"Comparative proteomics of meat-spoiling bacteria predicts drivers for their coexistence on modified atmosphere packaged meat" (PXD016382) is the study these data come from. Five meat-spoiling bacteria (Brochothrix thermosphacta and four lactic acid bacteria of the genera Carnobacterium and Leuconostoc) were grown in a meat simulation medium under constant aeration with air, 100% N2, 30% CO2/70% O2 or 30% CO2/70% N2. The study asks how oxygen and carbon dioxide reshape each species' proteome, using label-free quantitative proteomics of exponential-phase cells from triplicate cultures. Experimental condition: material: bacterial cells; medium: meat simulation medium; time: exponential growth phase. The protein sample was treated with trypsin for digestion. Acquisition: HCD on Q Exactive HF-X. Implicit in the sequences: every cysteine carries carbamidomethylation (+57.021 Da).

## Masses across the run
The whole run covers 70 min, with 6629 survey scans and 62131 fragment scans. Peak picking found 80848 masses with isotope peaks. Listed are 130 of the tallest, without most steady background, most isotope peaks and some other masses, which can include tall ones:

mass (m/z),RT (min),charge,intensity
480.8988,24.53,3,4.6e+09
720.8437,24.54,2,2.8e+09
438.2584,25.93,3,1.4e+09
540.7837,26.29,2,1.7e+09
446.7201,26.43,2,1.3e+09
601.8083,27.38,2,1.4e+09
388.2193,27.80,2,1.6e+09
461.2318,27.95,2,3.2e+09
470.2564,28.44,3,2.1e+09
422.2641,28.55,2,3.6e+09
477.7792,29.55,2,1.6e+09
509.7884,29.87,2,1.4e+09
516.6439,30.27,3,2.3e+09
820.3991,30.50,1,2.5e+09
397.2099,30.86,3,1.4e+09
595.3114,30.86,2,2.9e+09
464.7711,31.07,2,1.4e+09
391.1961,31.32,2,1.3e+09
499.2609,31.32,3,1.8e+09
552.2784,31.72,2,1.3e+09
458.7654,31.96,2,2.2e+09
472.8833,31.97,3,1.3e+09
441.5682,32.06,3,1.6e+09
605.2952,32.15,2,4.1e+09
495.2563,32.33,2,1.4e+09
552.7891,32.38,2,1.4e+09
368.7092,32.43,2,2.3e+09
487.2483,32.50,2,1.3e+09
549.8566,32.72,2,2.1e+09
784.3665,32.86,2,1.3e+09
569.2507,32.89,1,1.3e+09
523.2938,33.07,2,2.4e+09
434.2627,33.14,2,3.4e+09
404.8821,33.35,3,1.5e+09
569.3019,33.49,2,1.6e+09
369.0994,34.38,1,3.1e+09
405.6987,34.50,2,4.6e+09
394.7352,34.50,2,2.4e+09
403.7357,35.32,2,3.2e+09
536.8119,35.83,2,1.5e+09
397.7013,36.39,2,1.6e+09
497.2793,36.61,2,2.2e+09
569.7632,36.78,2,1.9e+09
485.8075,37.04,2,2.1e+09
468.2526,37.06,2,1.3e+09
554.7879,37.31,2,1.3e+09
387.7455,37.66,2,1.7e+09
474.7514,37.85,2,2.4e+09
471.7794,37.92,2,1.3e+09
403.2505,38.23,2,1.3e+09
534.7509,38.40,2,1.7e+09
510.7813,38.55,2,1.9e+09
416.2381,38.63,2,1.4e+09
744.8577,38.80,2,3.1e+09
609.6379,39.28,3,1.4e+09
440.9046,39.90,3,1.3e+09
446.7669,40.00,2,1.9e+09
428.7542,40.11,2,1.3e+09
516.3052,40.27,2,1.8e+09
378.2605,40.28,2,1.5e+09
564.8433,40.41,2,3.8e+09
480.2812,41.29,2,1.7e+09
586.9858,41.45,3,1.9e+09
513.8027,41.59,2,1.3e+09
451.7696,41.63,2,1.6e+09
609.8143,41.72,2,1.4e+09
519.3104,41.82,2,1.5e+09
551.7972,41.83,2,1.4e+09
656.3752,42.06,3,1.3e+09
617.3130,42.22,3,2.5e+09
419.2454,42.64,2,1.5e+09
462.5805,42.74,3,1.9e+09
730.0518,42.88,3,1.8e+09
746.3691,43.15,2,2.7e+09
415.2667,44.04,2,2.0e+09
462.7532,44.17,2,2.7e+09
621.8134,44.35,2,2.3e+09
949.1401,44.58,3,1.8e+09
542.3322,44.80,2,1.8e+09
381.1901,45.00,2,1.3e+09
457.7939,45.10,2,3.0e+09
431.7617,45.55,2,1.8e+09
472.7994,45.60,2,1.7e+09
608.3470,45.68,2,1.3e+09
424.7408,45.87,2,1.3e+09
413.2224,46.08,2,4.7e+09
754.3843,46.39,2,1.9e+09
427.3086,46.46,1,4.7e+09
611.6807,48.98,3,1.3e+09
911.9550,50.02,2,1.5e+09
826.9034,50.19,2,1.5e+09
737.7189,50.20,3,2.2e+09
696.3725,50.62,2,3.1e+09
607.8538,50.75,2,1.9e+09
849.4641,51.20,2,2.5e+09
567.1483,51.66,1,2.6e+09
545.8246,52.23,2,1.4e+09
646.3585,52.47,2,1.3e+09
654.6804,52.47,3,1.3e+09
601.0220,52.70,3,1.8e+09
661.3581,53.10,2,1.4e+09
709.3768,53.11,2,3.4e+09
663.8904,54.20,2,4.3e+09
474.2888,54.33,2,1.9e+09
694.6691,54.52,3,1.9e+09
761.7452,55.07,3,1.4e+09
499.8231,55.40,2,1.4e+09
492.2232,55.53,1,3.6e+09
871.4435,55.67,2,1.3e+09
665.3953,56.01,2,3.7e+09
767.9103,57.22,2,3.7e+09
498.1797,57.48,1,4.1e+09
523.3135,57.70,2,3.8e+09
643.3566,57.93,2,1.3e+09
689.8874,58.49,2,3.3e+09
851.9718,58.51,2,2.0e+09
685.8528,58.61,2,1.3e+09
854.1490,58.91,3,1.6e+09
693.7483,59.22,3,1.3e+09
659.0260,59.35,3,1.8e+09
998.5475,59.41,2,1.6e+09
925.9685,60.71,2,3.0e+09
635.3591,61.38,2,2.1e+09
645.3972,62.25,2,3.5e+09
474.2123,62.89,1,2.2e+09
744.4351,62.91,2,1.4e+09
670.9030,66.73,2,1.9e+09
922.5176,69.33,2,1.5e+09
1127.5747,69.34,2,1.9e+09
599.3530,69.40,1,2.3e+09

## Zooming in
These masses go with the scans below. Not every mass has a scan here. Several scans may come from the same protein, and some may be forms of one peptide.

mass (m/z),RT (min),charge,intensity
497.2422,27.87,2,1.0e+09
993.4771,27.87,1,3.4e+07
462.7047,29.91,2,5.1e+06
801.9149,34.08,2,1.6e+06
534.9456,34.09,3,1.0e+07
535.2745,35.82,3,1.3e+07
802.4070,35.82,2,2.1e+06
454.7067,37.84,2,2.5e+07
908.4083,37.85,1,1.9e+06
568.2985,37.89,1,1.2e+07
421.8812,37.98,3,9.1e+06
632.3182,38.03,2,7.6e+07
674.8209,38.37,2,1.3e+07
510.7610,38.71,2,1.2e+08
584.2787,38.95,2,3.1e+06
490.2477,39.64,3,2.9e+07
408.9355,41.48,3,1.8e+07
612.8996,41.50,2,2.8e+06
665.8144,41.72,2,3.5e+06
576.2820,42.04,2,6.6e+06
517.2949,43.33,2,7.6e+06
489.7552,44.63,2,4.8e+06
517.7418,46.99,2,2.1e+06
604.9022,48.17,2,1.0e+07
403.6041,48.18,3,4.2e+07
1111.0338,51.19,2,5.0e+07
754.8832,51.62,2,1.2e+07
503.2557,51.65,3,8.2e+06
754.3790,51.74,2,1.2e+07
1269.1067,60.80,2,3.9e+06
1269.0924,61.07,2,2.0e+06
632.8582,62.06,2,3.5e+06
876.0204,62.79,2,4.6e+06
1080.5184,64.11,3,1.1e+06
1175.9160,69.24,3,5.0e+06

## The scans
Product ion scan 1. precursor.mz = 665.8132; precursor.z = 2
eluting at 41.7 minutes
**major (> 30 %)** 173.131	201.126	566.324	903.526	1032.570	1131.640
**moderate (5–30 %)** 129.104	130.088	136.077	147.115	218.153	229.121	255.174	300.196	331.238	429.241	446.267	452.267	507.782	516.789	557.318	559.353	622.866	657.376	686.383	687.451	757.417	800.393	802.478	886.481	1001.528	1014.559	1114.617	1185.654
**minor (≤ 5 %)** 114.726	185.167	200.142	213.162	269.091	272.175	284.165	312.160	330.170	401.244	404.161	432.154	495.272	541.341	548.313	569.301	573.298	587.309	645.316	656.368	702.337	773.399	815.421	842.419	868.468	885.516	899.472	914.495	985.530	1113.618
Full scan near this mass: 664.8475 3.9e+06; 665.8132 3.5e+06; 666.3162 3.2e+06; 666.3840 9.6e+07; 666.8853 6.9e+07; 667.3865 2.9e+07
Peak identities: none made
Suggested sequence: no confident match

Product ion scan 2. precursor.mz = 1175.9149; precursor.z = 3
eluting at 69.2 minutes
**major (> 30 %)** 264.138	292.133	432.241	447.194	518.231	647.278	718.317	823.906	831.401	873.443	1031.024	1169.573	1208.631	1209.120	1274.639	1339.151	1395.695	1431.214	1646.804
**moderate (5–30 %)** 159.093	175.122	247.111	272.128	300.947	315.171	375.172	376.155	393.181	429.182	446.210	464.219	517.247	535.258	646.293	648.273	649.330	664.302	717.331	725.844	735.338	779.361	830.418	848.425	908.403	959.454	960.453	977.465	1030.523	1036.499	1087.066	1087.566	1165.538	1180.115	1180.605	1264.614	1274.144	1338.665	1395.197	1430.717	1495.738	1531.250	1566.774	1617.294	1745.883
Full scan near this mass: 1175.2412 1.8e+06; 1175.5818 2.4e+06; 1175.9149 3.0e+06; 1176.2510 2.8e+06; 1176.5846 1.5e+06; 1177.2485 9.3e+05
Peak identities: 159.093 = imm. W; 175.122 = y1; 264.138 = a2; 272.128 = int AAE; 292.133 = b2; 375.172 = b3-H2O; 376.155 = b3-NH3; 393.181 = b3; 432.241 = y3; 446.210 = b4-H2O; 447.194 = b4-NH3; 464.219 = b4; 517.247 = b5-H2O; 518.231 = b5-NH3; 535.258 = b5; 646.293 = b6-H2O; 647.278 = b6-NH3; 664.302 = b6; 717.331 = b7-H2O; 718.317 = b7-NH3; 725.844 = y12++; 735.338 = b7; 779.361 = y6; 823.906 = y14++; 830.418 = b8-H2O; 831.401 = b8-NH3; 848.425 = b8; 873.443 = y15++; 908.403 = y7; 959.454 = b9-H2O; 960.453 = b9-H2O iso1; 977.465 = b9; 1031.024 = y18++; 1036.499 = y8; 1087.566 = y19++; 1165.538 = b11; 1169.573 = precursor-H2O+++; 1180.605 = y20++; 1209.120 = y21++; 1264.614 = y10; 1274.639 = y22++; 1339.151 = y23++; 1395.695 = y24++; 1431.214 = y25++; 1495.738 = y26++; 1531.250 = y27++; 1566.774 = y28++; 1617.294 = y29++; 1646.804 = y14; 1745.883 = y15
Suggested sequence: QYTAAEALEMGWIN(+0.98)TVVPVADVEKETMDWAR via the M+1 peak (0.90)

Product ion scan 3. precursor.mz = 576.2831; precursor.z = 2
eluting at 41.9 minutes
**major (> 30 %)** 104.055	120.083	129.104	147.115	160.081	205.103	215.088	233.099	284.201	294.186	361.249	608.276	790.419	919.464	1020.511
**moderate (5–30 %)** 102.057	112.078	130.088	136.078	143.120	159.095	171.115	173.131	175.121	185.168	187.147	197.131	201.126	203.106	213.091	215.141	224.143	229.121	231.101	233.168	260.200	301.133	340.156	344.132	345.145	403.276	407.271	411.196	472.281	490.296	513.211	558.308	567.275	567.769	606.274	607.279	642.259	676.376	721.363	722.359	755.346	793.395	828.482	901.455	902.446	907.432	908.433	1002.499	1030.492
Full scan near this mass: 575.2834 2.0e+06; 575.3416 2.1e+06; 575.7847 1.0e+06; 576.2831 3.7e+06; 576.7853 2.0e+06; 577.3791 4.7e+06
Peak identities: 102.057 = imm. E; 104.055 = imm. M; 129.104 = y1-H2O; 130.088 = y1-NH3; 147.115 = y1; 159.095 = imm. W; 187.147 = int TI-CO; 197.131 = int TI-H2O; 203.106 = int TE-CO; 205.103 = a2; 213.091 = int TE-H2O; 215.088 = b2-H2O; 215.141 = int TI; 231.101 = int TE; 233.099 = b2; 260.200 = y2; 301.133 = int NW; 344.132 = b3-H2O; 345.145 = int TEN; 361.249 = y3; 472.281 = y4-H2O; 490.296 = y4; 567.275 = precursor-H2O++; 567.769 = precursor-NH3++; 676.376 = y5; 790.419 = y6; 901.455 = y7-H2O; 902.446 = y7-NH3; 919.464 = y7; 1002.499 = y8-H2O; 1020.511 = y8
Suggested sequence: MTENWETIK (0.99)

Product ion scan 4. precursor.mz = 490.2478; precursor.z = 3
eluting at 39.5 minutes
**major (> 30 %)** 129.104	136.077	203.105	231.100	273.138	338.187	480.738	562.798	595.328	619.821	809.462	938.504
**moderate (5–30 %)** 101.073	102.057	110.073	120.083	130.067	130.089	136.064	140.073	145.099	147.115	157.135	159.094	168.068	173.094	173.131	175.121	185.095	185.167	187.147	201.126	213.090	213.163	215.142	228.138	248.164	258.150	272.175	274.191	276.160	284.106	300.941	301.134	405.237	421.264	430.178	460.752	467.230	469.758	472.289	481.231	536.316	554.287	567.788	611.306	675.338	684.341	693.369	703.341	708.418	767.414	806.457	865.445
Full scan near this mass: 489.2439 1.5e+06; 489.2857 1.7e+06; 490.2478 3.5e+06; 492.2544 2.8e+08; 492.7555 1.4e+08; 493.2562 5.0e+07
Peak identities: 102.057 = imm. E; 136.077 = imm. Y; 159.094 = imm. W; 175.121 = y1; 187.147 = int TI-CO; 203.105 = a2; 213.090 = b2-H2O; 215.142 = int TI; 231.100 = b2; 258.150 = int KE; 273.138 = int NW-CO; 301.134 = int NW; 338.187 = y2; 405.237 = y6++; 430.178 = int ENW; 460.752 = y7-H2O++; 467.230 = y3; 469.758 = y7++; 554.287 = y8-NH3++; 562.798 = y8++; 595.328 = y4; 611.306 = y9-NH3++; 619.821 = y9++; 675.338 = y10-H2O++; 684.341 = y10++; 708.418 = y5; 809.462 = y6; 938.504 = y7
Suggested sequence: TENWETIKEYR (0.99)

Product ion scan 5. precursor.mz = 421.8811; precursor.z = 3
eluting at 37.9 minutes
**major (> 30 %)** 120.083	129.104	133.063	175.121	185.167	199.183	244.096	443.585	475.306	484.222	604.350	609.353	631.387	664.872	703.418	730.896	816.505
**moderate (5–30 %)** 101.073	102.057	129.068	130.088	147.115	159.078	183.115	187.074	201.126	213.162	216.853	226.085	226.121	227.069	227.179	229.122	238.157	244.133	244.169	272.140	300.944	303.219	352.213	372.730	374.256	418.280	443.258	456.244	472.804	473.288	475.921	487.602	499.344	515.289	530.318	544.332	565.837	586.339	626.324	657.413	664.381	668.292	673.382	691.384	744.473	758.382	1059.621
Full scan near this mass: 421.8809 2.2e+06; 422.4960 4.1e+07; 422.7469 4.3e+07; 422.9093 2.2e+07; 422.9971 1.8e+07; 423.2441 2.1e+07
Peak identities: 120.083 = imm. F; 130.088 = y1-NH3; 147.115 = y1; 244.169 = y2; 272.140 = b2; 484.222 = b4
Suggested sequence: RDPDFNQFPK (0.90)

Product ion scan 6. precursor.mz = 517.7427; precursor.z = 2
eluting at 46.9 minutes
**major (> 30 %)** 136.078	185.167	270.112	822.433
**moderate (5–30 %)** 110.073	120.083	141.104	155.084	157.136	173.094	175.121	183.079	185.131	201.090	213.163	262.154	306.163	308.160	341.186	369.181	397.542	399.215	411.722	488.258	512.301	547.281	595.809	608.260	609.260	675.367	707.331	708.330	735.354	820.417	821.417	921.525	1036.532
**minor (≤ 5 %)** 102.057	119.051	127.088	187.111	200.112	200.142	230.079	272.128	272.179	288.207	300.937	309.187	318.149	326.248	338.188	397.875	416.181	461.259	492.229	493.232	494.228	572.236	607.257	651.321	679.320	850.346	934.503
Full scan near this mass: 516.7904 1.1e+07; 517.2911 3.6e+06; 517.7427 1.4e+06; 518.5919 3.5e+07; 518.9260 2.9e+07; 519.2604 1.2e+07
Peak identities: none made
Suggested sequence: no confident match

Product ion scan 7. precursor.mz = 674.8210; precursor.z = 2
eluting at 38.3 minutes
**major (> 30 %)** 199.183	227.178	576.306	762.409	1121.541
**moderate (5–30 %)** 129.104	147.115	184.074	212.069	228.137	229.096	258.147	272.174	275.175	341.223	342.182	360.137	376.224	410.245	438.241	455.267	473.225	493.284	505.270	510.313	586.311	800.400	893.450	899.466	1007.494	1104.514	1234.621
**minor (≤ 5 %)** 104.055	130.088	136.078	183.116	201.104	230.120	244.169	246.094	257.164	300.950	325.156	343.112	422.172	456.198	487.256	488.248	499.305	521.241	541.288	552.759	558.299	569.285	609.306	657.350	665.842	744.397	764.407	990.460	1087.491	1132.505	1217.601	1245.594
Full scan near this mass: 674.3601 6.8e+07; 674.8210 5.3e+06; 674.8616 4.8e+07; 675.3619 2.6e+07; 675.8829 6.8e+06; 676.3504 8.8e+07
Peak identities: 136.078 = imm. Y; 212.069 = b3-H2O; 272.174 = y2; 499.305 = y4; 800.400 = y7; 899.466 = y8
Suggested sequence: GN(+0.98)GGYVGEDNIPR (0.30)

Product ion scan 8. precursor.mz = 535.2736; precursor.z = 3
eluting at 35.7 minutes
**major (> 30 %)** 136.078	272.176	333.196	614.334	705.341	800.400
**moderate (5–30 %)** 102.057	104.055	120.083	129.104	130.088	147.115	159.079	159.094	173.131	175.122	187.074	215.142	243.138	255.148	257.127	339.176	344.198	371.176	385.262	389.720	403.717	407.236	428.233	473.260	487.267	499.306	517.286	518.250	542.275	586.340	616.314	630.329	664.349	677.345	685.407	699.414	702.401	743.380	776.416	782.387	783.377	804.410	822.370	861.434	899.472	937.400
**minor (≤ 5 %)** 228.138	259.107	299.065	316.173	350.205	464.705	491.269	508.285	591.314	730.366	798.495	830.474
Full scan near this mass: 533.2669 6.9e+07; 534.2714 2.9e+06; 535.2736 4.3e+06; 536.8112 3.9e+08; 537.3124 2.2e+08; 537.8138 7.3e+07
Peak identities: 102.057 = imm. E; 120.083 = b2-NH3++; 136.078 = imm. Y; 159.079 = int GE-CO; 175.122 = y1; 187.074 = int GE; 228.138 = int NI; 255.148 = y2-NH3; 272.176 = y2; 385.262 = y3; 428.233 = b4; 499.306 = y4; 542.275 = b6; 614.334 = y5; 677.345 = a7; 705.341 = b7; 743.380 = y6; 776.416 = a8; 782.387 = y7-H2O; 783.377 = y7-NH3; 800.400 = y7; 804.410 = b8; 861.434 = b9; 899.472 = y8
Suggested sequence: VRGN(+0.98)GGYVGEDNIPR (0.95)

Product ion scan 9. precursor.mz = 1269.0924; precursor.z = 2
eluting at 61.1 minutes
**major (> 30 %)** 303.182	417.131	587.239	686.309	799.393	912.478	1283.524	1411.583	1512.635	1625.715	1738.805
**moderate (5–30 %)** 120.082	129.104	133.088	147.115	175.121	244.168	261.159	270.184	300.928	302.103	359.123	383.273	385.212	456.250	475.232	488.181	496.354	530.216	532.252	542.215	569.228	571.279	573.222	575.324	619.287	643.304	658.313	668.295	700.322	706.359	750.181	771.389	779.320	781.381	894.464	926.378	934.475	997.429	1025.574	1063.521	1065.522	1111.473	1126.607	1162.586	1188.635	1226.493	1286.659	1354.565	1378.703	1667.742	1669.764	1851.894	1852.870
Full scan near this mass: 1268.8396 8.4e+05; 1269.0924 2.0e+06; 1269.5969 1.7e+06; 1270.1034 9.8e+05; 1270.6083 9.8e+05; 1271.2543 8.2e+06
Peak identities: 120.082 = imm. F; 175.121 = y1; 270.184 = int IGV; 302.103 = b3; 303.182 = y2; 383.273 = int IGVI; 385.212 = int DIGV; 417.131 = b4; 475.232 = y4; 530.216 = b5; 532.252 = y5; 569.228 = b6-H2O; 587.239 = b6; 619.287 = y6; 658.313 = a7; 668.295 = b7-H2O; 686.309 = b7; 779.320 = y7; 781.381 = b8-H2O; 799.393 = b8; 894.464 = b9-H2O; 912.478 = b9; 997.429 = y9; 1025.574 = b10; 1111.473 = y10; 1126.607 = b11; 1226.493 = y11; 1283.524 = y12; 1354.565 = y13; 1411.583 = y14; 1512.635 = y15; 1625.715 = y16; 1738.805 = y17; 1851.894 = y18
Suggested sequence: DDADIGVIILTGAGDNAFCSGGDQR (0.90)

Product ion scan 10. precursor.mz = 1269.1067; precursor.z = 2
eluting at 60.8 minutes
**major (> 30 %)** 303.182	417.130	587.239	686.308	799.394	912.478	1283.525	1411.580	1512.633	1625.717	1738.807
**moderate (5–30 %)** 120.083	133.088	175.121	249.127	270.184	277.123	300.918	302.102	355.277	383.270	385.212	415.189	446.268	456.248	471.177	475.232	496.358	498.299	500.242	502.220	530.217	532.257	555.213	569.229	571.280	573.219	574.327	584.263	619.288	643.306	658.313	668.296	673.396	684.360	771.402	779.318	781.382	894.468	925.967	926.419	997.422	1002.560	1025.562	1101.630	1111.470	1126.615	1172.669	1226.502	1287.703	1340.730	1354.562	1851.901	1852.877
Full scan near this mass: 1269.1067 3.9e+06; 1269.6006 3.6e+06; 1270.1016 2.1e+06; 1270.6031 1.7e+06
Same precursor as scan 9 and at about the same time. Recurring here: scan 9's y11, y12, y13, y14, y15, y16, y17 and y18.
Peak identities: 120.083 = imm. F; 175.121 = y1; 270.184 = int IGV; 302.102 = b3; 303.182 = y2; 383.270 = int IGVI; 385.212 = int DIGV; 415.189 = int DADI; 417.130 = b4; 475.232 = y4; 502.220 = a5; 530.217 = b5; 532.257 = y5; 569.229 = b6-H2O; 587.239 = b6; 619.288 = y6; 658.313 = a7; 668.296 = b7-H2O; 686.308 = b7; 771.402 = a8; 779.318 = y7; 781.382 = b8-H2O; 799.394 = b8; 894.468 = b9-H2O; 912.478 = b9; 997.422 = y9; 1025.562 = b10; 1111.470 = y10; 1126.615 = b11; 1226.502 = y11; 1283.525 = y12; 1354.562 = y13; 1411.580 = y14; 1512.633 = y15; 1625.717 = y16; 1738.807 = y17; 1851.901 = y18
Suggested sequence: DDADIGVIILTGAGDNAFCSGGDQR (0.99)

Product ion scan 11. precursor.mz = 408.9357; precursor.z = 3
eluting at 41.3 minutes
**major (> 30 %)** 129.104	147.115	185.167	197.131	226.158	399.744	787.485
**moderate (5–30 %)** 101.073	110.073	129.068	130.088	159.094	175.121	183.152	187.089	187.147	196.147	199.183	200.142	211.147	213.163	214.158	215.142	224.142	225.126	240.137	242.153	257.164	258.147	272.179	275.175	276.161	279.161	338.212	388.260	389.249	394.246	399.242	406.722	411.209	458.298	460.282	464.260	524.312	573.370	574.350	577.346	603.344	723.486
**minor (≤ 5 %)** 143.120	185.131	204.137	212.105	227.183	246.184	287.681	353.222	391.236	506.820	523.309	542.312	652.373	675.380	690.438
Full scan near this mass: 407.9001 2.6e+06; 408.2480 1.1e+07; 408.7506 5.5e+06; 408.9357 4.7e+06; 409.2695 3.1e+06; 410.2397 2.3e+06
Peak identities: 129.104 = y1-H2O; 130.088 = y1-NH3; 147.115 = y1; 185.167 = a2; 211.147 = b4-NH3++; 213.163 = b2; 246.184 = y2; 394.246 = y7++; 458.298 = y8++; 464.260 = y4; 506.820 = y9++; 577.346 = y5; 690.438 = y6; 723.486 = y7-CH4SO; 787.485 = y7
Suggested sequence: VIPKPIIAM(+15.99)VK (0.99)

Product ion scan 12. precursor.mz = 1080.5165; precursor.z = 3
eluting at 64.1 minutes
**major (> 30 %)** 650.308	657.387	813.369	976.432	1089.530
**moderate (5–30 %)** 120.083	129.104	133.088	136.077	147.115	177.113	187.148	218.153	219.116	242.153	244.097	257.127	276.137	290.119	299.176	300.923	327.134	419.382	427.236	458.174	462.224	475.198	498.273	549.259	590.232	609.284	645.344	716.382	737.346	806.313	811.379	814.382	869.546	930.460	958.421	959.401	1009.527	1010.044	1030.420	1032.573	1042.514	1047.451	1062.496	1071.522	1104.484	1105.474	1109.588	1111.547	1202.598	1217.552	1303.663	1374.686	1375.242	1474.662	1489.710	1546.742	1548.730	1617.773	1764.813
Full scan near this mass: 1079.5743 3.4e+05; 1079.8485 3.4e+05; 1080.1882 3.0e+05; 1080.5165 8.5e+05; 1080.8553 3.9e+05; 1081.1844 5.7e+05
Peak identities: 120.083 = imm. F; 129.104 = y1-H2O; 136.077 = imm. Y; 147.115 = y1; 218.153 = y2; 219.116 = int FA; 242.153 = int LQ; 244.097 = int AGD; 257.127 = int QQ; 276.137 = int QF; 290.119 = b3; 299.176 = int GLQ; 327.134 = int YY; 427.236 = int GLQQ; 458.174 = b5-NH3; 462.224 = y4; 475.198 = b5; 549.259 = y5; 590.232 = b6; 650.308 = y6; 806.313 = b8; 813.369 = y7; 958.421 = y8-H2O; 959.401 = y8-NH3; 976.432 = y8; 1030.420 = b11-NH3; 1047.451 = b11; 1071.522 = y9-H2O; 1089.530 = y9; 1104.484 = b12; 1202.598 = y10; 1217.552 = b13; 1303.663 = y11; 1374.686 = y12; 1489.710 = y13; 1546.742 = y14; 1617.773 = y15; 1764.813 = y16
Suggested sequence: AAM(+15.99)NADTDGLAGLQQFAGDATLLYYTSDEAK via the M+2 peak (0.75); AAM(+15.99)NADTDGLAGLQQ(+0.98)FAGDATLLYYTSDEAK via the M+1 peak (0.10); AAM(+15.99)NADTDGLAGLQ(+0.98)QFAGDATLLYYTSDEAK via the M+1 peak (0.10)
A deamidated peptide is hard to tell from a heavier isotope of the unmodified one.

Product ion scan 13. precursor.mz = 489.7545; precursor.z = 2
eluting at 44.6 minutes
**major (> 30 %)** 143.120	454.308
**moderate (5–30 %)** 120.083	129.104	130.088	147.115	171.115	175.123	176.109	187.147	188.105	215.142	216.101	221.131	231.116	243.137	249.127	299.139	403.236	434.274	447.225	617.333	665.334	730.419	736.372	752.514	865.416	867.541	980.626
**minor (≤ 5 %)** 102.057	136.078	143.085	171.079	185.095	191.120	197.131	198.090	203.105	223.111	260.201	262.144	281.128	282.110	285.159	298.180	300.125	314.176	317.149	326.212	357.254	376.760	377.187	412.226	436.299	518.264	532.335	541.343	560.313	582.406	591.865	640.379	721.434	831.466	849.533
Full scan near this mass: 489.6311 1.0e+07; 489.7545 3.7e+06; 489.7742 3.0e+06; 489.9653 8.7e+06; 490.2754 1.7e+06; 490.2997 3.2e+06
Peak identities: 102.057 = imm. E; 120.083 = imm. F; 175.123 = y1; 215.142 = a2; 243.137 = b2; 314.176 = b3; 403.236 = y3; 518.264 = y4; 665.334 = y5; 736.372 = y6; 865.416 = y7
Suggested sequence: IEAFDIDR (0.99)
Probable co-eluting peptide: FTIGIGQDK, 2+, precursor 489.77. Ions: 147.115 = y1; 249.127 = b2; 262.144 = y2; 447.225 = y4; 560.313 = y5; 617.333 = y6; 730.419 = y7; 831.466 = y8

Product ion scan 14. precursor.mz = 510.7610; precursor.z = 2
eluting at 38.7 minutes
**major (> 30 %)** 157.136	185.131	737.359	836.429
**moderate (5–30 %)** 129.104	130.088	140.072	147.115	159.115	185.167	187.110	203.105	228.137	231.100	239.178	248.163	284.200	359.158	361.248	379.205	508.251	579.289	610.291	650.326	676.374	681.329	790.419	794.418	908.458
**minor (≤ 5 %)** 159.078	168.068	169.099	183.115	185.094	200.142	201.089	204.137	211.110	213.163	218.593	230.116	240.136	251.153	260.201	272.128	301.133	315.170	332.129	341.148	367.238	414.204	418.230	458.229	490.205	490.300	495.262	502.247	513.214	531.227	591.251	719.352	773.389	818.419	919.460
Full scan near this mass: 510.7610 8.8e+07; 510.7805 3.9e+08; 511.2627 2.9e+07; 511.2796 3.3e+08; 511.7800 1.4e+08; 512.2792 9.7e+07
Relative to scan 3, the neutral mass is about 131.04 Da lighter. Shared peaks include that scan's y1, y2, y3, y5, y6 and y7.
Peak identities: 129.104 = y1-H2O; 130.088 = y1-NH3; 147.115 = y1; 203.105 = a2; 231.100 = b2; 260.201 = y2; 361.248 = y3; 502.247 = precursor-NH3++; 513.214 = b4-H2O; 531.227 = b4; 676.374 = y5; 773.389 = y6-NH3; 790.419 = y6; 919.460 = y7
Suggested sequence: TENWETIK (0.90)

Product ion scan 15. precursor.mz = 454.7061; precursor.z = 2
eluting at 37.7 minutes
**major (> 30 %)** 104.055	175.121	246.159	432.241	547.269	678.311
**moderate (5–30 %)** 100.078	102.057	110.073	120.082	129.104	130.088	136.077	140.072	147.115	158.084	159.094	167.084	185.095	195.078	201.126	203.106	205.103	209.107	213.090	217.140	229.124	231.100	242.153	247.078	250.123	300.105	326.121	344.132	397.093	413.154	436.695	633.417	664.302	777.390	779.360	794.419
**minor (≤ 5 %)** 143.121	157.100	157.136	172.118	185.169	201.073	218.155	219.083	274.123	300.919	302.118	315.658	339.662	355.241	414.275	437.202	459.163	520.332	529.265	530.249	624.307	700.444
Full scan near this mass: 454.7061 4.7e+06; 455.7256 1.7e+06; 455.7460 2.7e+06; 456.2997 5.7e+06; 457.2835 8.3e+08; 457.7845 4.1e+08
Peak identities: 102.057 = a1; 104.055 = imm. M; 159.094 = imm. W; 175.121 = y1; 203.106 = a2; 213.090 = b2-H2O; 219.083 = int MD-CO; 231.100 = b2; 246.159 = y2; 247.078 = int MD; 274.123 = int DW-CO; 302.118 = int DW; 339.662 = y5++; 344.132 = b3-H2O; 432.241 = y3; 459.163 = b4-H2O; 547.269 = y4; 678.311 = y5; 779.360 = y6
Suggested sequence: ETMDWAR (0.99)

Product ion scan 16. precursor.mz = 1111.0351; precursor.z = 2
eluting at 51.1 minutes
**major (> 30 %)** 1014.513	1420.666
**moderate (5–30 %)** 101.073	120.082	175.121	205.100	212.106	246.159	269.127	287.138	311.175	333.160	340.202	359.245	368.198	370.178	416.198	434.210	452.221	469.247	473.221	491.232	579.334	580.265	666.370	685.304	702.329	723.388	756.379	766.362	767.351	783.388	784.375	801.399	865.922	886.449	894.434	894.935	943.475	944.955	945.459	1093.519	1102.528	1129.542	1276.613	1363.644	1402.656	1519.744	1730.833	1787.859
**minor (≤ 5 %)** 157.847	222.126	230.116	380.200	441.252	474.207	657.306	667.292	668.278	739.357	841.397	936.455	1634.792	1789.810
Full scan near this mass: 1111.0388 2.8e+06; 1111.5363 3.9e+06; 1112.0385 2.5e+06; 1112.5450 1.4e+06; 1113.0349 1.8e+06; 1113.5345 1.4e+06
Peak identities: 101.073 = imm. Q; 120.082 = imm. F; 175.121 = y1; 205.100 = b2; 212.106 = int PN; 230.116 = int QT; 246.159 = y2; 269.127 = int GPN; 287.138 = int GQT; 311.175 = int PNV; 333.160 = b3; 359.245 = y3; 368.198 = int GPNV; 370.178 = int TGPN; 416.198 = b4-H2O; 434.210 = b4; 473.221 = b5-H2O; 474.207 = b5-NH3; 491.232 = b5; 579.334 = y5; 666.370 = y6; 685.304 = b7-NH3; 702.329 = b7; 723.388 = y7; 783.388 = b8-H2O; 784.375 = b8-NH3; 801.399 = b8; 841.397 = b9-NH3; 865.922 = y17++; 886.449 = y8; 894.434 = y18++; 894.935 = y18++ iso1; 943.475 = y9; 944.955 = y19++; 945.459 = b10; 1014.513 = y10; 1102.528 = precursor-NH3++; 1129.542 = y11; 1276.613 = y12; 1363.644 = y13; 1402.656 = y14-H2O; 1420.666 = y14; 1519.744 = y15; 1730.833 = y17; 1787.859 = y18
Suggested sequence: FGQTGPNVGSFDAGYGSGYLAR (0.99)

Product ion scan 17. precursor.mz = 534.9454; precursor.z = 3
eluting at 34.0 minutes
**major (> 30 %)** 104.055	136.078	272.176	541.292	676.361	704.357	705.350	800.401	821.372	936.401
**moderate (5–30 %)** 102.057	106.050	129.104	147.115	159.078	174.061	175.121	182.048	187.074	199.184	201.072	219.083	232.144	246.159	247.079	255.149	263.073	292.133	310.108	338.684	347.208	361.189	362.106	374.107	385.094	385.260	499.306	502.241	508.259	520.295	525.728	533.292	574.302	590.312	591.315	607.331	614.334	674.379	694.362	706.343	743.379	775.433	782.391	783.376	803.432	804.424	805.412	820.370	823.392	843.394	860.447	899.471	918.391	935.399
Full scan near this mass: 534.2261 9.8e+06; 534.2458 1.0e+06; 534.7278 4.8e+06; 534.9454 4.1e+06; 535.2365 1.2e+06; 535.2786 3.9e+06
Relative to scan 8, this peptide measures about 0.98 Da lighter. The peaks in common include scan 8's y1, y2, y3, y4, y5, y6, y7 and y8. Shifted by that mass: that scan's b6 to 541.292, b7 to 704.357, b8 to 803.432, b9 to 860.447.
Peak identities: 102.057 = imm. E; 136.078 = imm. Y; 159.078 = int GE-CO; 175.121 = y1; 187.074 = int GE; 255.149 = y2-NH3; 272.176 = y2; 385.260 = y3; 499.306 = y4; 541.292 = b6; 614.334 = y5; 676.361 = a7; 704.357 = b7; 706.343 = b14-NH3++; 743.379 = y6; 775.433 = a8; 782.391 = y7-H2O; 783.376 = y7-NH3; 800.401 = y7; 803.432 = b8; 860.447 = b9; 899.471 = y8
Suggested sequence: VRGNGGYVGEDNIPR (0.99)

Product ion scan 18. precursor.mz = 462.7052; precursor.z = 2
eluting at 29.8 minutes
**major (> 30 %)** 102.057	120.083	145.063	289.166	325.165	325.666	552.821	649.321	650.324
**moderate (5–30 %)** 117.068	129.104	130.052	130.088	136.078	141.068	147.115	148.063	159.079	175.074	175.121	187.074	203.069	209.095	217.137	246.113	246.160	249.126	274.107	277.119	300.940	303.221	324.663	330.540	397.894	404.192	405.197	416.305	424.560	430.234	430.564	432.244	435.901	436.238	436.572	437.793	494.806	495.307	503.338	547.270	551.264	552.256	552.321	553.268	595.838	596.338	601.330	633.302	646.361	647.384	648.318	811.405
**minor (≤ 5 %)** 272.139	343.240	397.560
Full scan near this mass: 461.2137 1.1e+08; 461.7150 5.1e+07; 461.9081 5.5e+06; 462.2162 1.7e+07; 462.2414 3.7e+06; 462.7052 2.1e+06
Relative to scan 15, this peptide measures about 16.00 Da heavier. Shared peaks include that scan's y1, y2 and y4.
Peak identities: 102.057 = a1; 175.121 = y1; 246.160 = y2; 547.270 = y4
Suggested sequence: ETM(+15.99)DWAR (0.90)

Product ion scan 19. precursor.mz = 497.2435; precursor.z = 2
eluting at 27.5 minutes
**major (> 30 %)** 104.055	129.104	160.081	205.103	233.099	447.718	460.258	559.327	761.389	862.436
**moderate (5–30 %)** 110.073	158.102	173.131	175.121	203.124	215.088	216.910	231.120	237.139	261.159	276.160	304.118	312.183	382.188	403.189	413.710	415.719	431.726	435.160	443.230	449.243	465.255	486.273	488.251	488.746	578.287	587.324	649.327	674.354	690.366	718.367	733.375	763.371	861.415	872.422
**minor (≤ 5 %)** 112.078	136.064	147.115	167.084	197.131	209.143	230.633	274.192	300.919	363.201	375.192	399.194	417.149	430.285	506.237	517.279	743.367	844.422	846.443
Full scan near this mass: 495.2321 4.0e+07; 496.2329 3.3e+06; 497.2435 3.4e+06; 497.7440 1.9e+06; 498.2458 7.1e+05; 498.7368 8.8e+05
Peak identities: 104.055 = imm. M; 175.121 = y1; 197.131 = int VP; 205.103 = a2; 215.088 = b2-H2O; 230.633 = y4++; 233.099 = b2; 304.118 = int TSD; 363.201 = y3; 399.194 = int SDVP; 403.189 = int TSDV; 417.149 = b4-H2O; 431.726 = y8++; 435.160 = b4; 443.230 = y4-NH3; 460.258 = y4; 559.327 = y5; 674.354 = y6; 761.389 = y7; 844.422 = y8-H2O; 862.436 = y8
Suggested sequence: MTSDVPSTR (0.99)

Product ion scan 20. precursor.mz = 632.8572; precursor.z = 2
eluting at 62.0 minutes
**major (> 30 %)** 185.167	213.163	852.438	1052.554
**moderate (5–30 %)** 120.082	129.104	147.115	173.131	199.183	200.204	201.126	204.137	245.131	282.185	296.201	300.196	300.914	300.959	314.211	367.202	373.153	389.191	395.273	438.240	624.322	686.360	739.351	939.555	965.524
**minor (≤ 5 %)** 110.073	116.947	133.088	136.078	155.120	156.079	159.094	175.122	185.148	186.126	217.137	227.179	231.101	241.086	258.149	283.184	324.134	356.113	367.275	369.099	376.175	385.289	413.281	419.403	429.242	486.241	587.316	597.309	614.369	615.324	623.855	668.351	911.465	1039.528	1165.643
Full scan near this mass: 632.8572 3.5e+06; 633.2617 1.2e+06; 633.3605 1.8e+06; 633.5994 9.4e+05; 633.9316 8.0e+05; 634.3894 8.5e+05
Peak identities: 129.104 = y1-H2O; 136.078 = imm. Y; 147.115 = y1; 159.094 = imm. W; 173.131 = int LS-CO; 185.167 = a2; 186.126 = y2-H2O; 199.183 = int LL-CO; 201.126 = int LS; 204.137 = y2; 213.163 = b2; 227.179 = int LL; 282.185 = b3-H2O; 296.201 = int LSL-H2O; 300.196 = b3; 314.211 = int LSL; 367.202 = y3; 373.153 = int DWA; 385.289 = a4; 395.273 = b4-H2O; 413.281 = b4; 429.242 = int SLLD; 438.240 = y4; 486.241 = int LDWA; 623.855 = precursor-H2O++; 624.322 = y5; 739.351 = y6; 852.438 = y7; 965.524 = y8; 1052.554 = y9; 1165.643 = y10
Suggested sequence: VLSLLDWAYGK (0.99)

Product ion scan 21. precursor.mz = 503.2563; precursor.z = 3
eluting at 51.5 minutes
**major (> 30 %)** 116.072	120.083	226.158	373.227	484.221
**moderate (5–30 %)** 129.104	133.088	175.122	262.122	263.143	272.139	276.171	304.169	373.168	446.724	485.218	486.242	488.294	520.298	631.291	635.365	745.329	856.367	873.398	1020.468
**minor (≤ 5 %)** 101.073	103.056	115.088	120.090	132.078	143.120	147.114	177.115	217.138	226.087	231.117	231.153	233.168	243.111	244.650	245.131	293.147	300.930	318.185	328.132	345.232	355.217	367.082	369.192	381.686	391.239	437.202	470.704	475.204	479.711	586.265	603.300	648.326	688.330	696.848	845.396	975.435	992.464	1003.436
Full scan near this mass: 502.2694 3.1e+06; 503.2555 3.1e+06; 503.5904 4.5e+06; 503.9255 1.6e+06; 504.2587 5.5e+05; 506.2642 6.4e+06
Compared with scan 5, this peptide measures about 244.13 Da heavier. The peaks in common include that scan's b2 and b4. Shifted by that mass: scan 5's y1 to 391.239 (y3 here), y2 to 488.294 (y4 here).
Peak identities: 101.073 = imm. Q; 116.072 = y1; 120.083 = imm. F; 226.158 = int PK; 243.111 = int NQ; 244.650 = y4++; 245.131 = y2-H2O; 262.122 = int FN; 263.143 = y2; 272.139 = b2; 318.185 = y5++; 369.192 = b3; 373.168 = b6++; 373.227 = y3-H2O; 391.239 = y3; 437.202 = b7++; 484.221 = b4; 488.294 = y4; 520.298 = int FPKF; 603.300 = a5; 631.291 = b5; 635.365 = y5; 688.330 = b11-NH3++; 696.848 = b11++; 745.329 = b6; 845.396 = a7; 856.367 = b7-NH3; 873.398 = b7; 1003.436 = b8-NH3; 1020.468 = b8
Suggested sequence: RDPDFNQFPKFP (0.99)

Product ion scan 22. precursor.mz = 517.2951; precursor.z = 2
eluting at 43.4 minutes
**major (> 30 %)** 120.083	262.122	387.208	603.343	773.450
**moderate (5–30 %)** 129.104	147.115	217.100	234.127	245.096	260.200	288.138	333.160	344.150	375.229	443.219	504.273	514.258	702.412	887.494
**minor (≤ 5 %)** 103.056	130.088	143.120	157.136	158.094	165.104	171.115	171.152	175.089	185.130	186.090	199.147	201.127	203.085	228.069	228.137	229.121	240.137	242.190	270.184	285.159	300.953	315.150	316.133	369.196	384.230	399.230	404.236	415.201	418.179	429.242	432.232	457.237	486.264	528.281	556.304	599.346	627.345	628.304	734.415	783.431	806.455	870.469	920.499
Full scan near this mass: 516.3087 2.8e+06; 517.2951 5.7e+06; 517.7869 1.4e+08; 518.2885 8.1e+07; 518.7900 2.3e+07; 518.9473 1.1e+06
Peak identities: 129.104 = y1-H2O; 130.088 = y1-NH3; 147.115 = y1; 242.190 = y2-H2O; 260.200 = y2; 375.229 = y3; 920.499 = y7
Suggested sequence: LRELM(+15.99)DIK (0.80)
Probable co-eluting peptide: FNAVVEDIK, 2+, precursor 517.79. Ions: 262.122 = b2; 333.160 = b3; 432.232 = b4; 504.273 = y4; 603.343 = y5; 702.412 = y6; 773.450 = y7; 887.494 = y8

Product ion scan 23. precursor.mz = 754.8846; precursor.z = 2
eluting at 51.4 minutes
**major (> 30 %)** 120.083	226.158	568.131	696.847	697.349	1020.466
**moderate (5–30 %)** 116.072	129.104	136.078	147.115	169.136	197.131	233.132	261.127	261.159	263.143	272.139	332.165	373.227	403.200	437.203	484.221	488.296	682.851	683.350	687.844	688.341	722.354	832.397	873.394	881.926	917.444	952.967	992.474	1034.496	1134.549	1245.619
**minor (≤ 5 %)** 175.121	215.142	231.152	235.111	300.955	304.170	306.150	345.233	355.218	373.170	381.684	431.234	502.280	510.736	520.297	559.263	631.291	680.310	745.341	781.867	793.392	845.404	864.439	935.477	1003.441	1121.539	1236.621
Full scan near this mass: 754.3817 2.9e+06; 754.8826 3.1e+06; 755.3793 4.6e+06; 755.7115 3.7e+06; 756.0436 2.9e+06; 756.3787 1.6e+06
Peak identities: 116.072 = y1; 120.083 = imm. F; 263.143 = y2; 272.139 = b2; 373.170 = b6++; 373.227 = y3-H2O; 437.203 = b7++; 484.221 = b4; 488.296 = y4; 510.736 = b8++; 520.297 = int FPKF; 559.263 = b9++; 631.291 = b5; 687.844 = b11-H2O++; 688.341 = b11-NH3++; 696.847 = b11++; 697.349 = b11++ iso1; 745.341 = b6; 845.404 = a7; 873.394 = b7; 992.474 = a8; 1003.441 = b8-NH3; 1020.466 = b8; 1236.621 = y10; 1245.619 = b10
Suggested sequence: RDPDFNQFPKFP via the M+1 peak (0.99)

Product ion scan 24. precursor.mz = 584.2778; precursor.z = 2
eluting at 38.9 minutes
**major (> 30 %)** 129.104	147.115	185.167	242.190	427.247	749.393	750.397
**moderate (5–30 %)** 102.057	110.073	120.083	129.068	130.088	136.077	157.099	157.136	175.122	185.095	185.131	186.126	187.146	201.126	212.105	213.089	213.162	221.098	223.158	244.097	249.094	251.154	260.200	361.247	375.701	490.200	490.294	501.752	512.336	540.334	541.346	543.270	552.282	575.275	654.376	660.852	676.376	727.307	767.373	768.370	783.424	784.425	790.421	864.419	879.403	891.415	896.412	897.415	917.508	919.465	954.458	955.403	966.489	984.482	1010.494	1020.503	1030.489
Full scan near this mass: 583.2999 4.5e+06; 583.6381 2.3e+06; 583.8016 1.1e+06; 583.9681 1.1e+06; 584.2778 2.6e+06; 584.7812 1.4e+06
Compared with scan 3, this peptide measures about 15.99 Da heavier. The peaks in common include that scan's y1, y2, y3, y4, y5, y6 and y7. Shifted by that mass: that scan's b2 to 249.094.
Peak identities: 102.057 = imm. E; 129.104 = y1-H2O; 130.088 = y1-NH3; 147.115 = y1; 185.095 = b2-CH4SO; 221.098 = a2; 242.190 = y2-H2O; 249.094 = b2; 260.200 = y2; 361.247 = y3; 490.294 = y4; 501.752 = y8-H2O++; 552.282 = precursor-CH4SO++; 575.275 = precursor-H2O++; 676.376 = y5; 790.421 = y6; 919.465 = y7
Suggested sequence: M(+15.99)TENWETIK (0.99)

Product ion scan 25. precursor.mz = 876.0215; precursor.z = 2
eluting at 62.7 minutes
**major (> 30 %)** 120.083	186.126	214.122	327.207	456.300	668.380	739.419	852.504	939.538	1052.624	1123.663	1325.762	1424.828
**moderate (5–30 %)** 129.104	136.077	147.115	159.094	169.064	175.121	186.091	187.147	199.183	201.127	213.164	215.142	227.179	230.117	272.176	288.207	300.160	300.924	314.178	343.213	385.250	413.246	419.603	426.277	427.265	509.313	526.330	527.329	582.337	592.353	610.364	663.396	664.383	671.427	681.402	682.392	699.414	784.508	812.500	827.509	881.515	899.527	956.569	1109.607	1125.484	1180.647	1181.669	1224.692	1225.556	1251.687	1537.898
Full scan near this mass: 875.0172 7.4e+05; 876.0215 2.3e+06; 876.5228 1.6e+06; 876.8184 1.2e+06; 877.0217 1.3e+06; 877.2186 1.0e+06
Peak identities: 175.121 = y1; 186.126 = a2; 201.127 = int VT; 213.164 = int VI; 214.122 = b2; 272.176 = y2; 300.160 = int DLA; 327.207 = b3; 343.213 = y3; 385.250 = int ALSL; 426.277 = b4; 456.300 = y4; 509.313 = b5-H2O; 527.329 = b5; 610.364 = b6-H2O; 668.380 = y6; 681.402 = b7-H2O; 682.392 = b7-NH3; 699.414 = b7; 739.419 = y7; 784.508 = a8; 812.500 = b8; 852.504 = y8; 881.515 = b9-H2O; 899.527 = b9; 939.538 = y9; 1052.624 = y10; 1123.663 = y11; 1325.762 = y13; 1424.828 = y14
Suggested sequence: NVIVTTALSLAPDLAPR (0.99)

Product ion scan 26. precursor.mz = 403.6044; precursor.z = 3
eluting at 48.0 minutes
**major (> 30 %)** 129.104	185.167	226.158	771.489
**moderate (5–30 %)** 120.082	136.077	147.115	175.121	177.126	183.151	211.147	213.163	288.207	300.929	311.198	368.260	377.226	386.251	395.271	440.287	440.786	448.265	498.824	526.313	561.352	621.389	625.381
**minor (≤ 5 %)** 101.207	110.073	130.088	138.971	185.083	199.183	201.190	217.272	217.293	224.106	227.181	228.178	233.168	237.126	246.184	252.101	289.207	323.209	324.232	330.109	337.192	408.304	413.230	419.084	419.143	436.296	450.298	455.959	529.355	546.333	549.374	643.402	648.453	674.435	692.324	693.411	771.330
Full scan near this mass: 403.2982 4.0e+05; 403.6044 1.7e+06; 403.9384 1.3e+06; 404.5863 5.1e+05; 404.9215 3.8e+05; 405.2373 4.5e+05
Compared with scan 11, this peptide measures about 15.99 Da lighter. Shared peaks include scan 11's b2, y1 and y2. Moved by the same mass, divided by the ion's charge: that scan's y4 to 448.265, y5 to 561.352, y6 to 674.435, y7 to 771.489, y7++ to 386.251.
Peak identities: 129.104 = y1-H2O; 130.088 = y1-NH3; 147.115 = y1; 185.167 = a2; 211.147 = b4-NH3++; 213.163 = b2; 226.158 = int PK; 246.184 = y2; 324.232 = int PII; 377.226 = y3; 386.251 = y7++; 395.271 = int PIIA; 436.296 = int IPKP; 448.265 = y4; 450.298 = y8++; 498.824 = y9++; 526.313 = int PIIAM; 561.352 = y5; 625.381 = int PIIAMV; 648.453 = b6; 674.435 = y6; 771.489 = y7
Suggested sequence: VIPKPIIAMVK (0.99)

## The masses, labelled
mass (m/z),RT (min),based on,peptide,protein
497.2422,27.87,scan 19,MTSDVPSTR,thrB
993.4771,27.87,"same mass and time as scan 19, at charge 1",MTSDVPSTR,thrB
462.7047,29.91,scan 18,ETM(+15.99)DWAR,menB
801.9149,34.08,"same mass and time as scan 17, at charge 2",VRGNGGYVGEDNIPR,menB
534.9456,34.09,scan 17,VRGNGGYVGEDNIPR,menB
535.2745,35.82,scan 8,VRGN(+0.98)GGYVGEDNIPR,menB
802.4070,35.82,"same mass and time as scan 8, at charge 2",VRGN(+0.98)GGYVGEDNIPR,menB
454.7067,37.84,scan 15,ETMDWAR,menB
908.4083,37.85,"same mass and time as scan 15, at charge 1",ETMDWAR,menB
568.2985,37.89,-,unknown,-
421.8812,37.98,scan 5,RDPDFNQFPK,menB
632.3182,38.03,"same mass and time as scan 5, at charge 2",RDPDFNQFPK,menB
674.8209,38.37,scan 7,GN(+0.98)GGYVGEDNIPR (only a guess),"menB, if the peptide is right"
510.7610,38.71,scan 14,TENWETIK,menB
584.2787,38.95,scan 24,M(+15.99)TENWETIK,menB
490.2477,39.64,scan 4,TENWETIKEYR,menB
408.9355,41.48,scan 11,VIPKPIIAM(+15.99)VK,menB
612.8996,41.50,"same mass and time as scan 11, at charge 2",VIPKPIIAM(+15.99)VK,menB
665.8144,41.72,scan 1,unknown,-
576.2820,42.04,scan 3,MTENWETIK,menB
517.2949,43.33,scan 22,LRELM(+15.99)DIK (uncertain),-
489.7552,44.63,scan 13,IEAFDIDR,thrB
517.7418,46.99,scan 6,unknown,-
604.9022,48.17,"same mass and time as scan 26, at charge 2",VIPKPIIAMVK,menB
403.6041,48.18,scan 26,VIPKPIIAMVK,menB
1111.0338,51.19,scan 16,FGQTGPNVGSFDAGYGSGYLAR,menB
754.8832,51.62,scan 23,RDPDFNQFPKFP via the M+1 peak,menB
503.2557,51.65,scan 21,RDPDFNQFPKFP,menB
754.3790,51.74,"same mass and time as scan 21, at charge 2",RDPDFNQFPKFP,menB
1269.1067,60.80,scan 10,DDADIGVIILTGAGDNAFCSGGDQR,menB
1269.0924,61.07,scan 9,DDADIGVIILTGAGDNAFCSGGDQR,menB
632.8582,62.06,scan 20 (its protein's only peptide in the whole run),VLSLLDWAYGK,EcsC family protein (A0AAW9JUZ7) (rests on one peptide)
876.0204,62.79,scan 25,NVIVTTALSLAPDLAPR,thrB
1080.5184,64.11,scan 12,AAM(+15.99)NADTDGLAGLQQFAGDATLLYYTSDEAK via the M+2 peak (uncertain),menB
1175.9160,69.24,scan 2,QYTAAEALEMGWIN(+0.98)TVVPVADVEKETMDWAR via the M+1 peak,menB

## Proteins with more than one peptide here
- Scans 2, 3, 4, 5, 8, 9, 10, 11, 12, 14, 15, 16, 17, 18, 21, 23, 24 and 26: 12 peptides of 1,4-dihydroxy-2-naphthoyl-CoA synthase (menB, A0AAW9K414). These scans cover residues 2-13, 54-93, 105-115, 140-161, 177-207, 222-252 and 262-273 of its 273 residues. Scan 7 may belong here too.
- Scans 13, 19 and 25: 3 peptides of Homoserine kinase (thrB, A0AAW9K879). These scans cover residues 55-71, 75-83 and 275-282 of its 290 residues.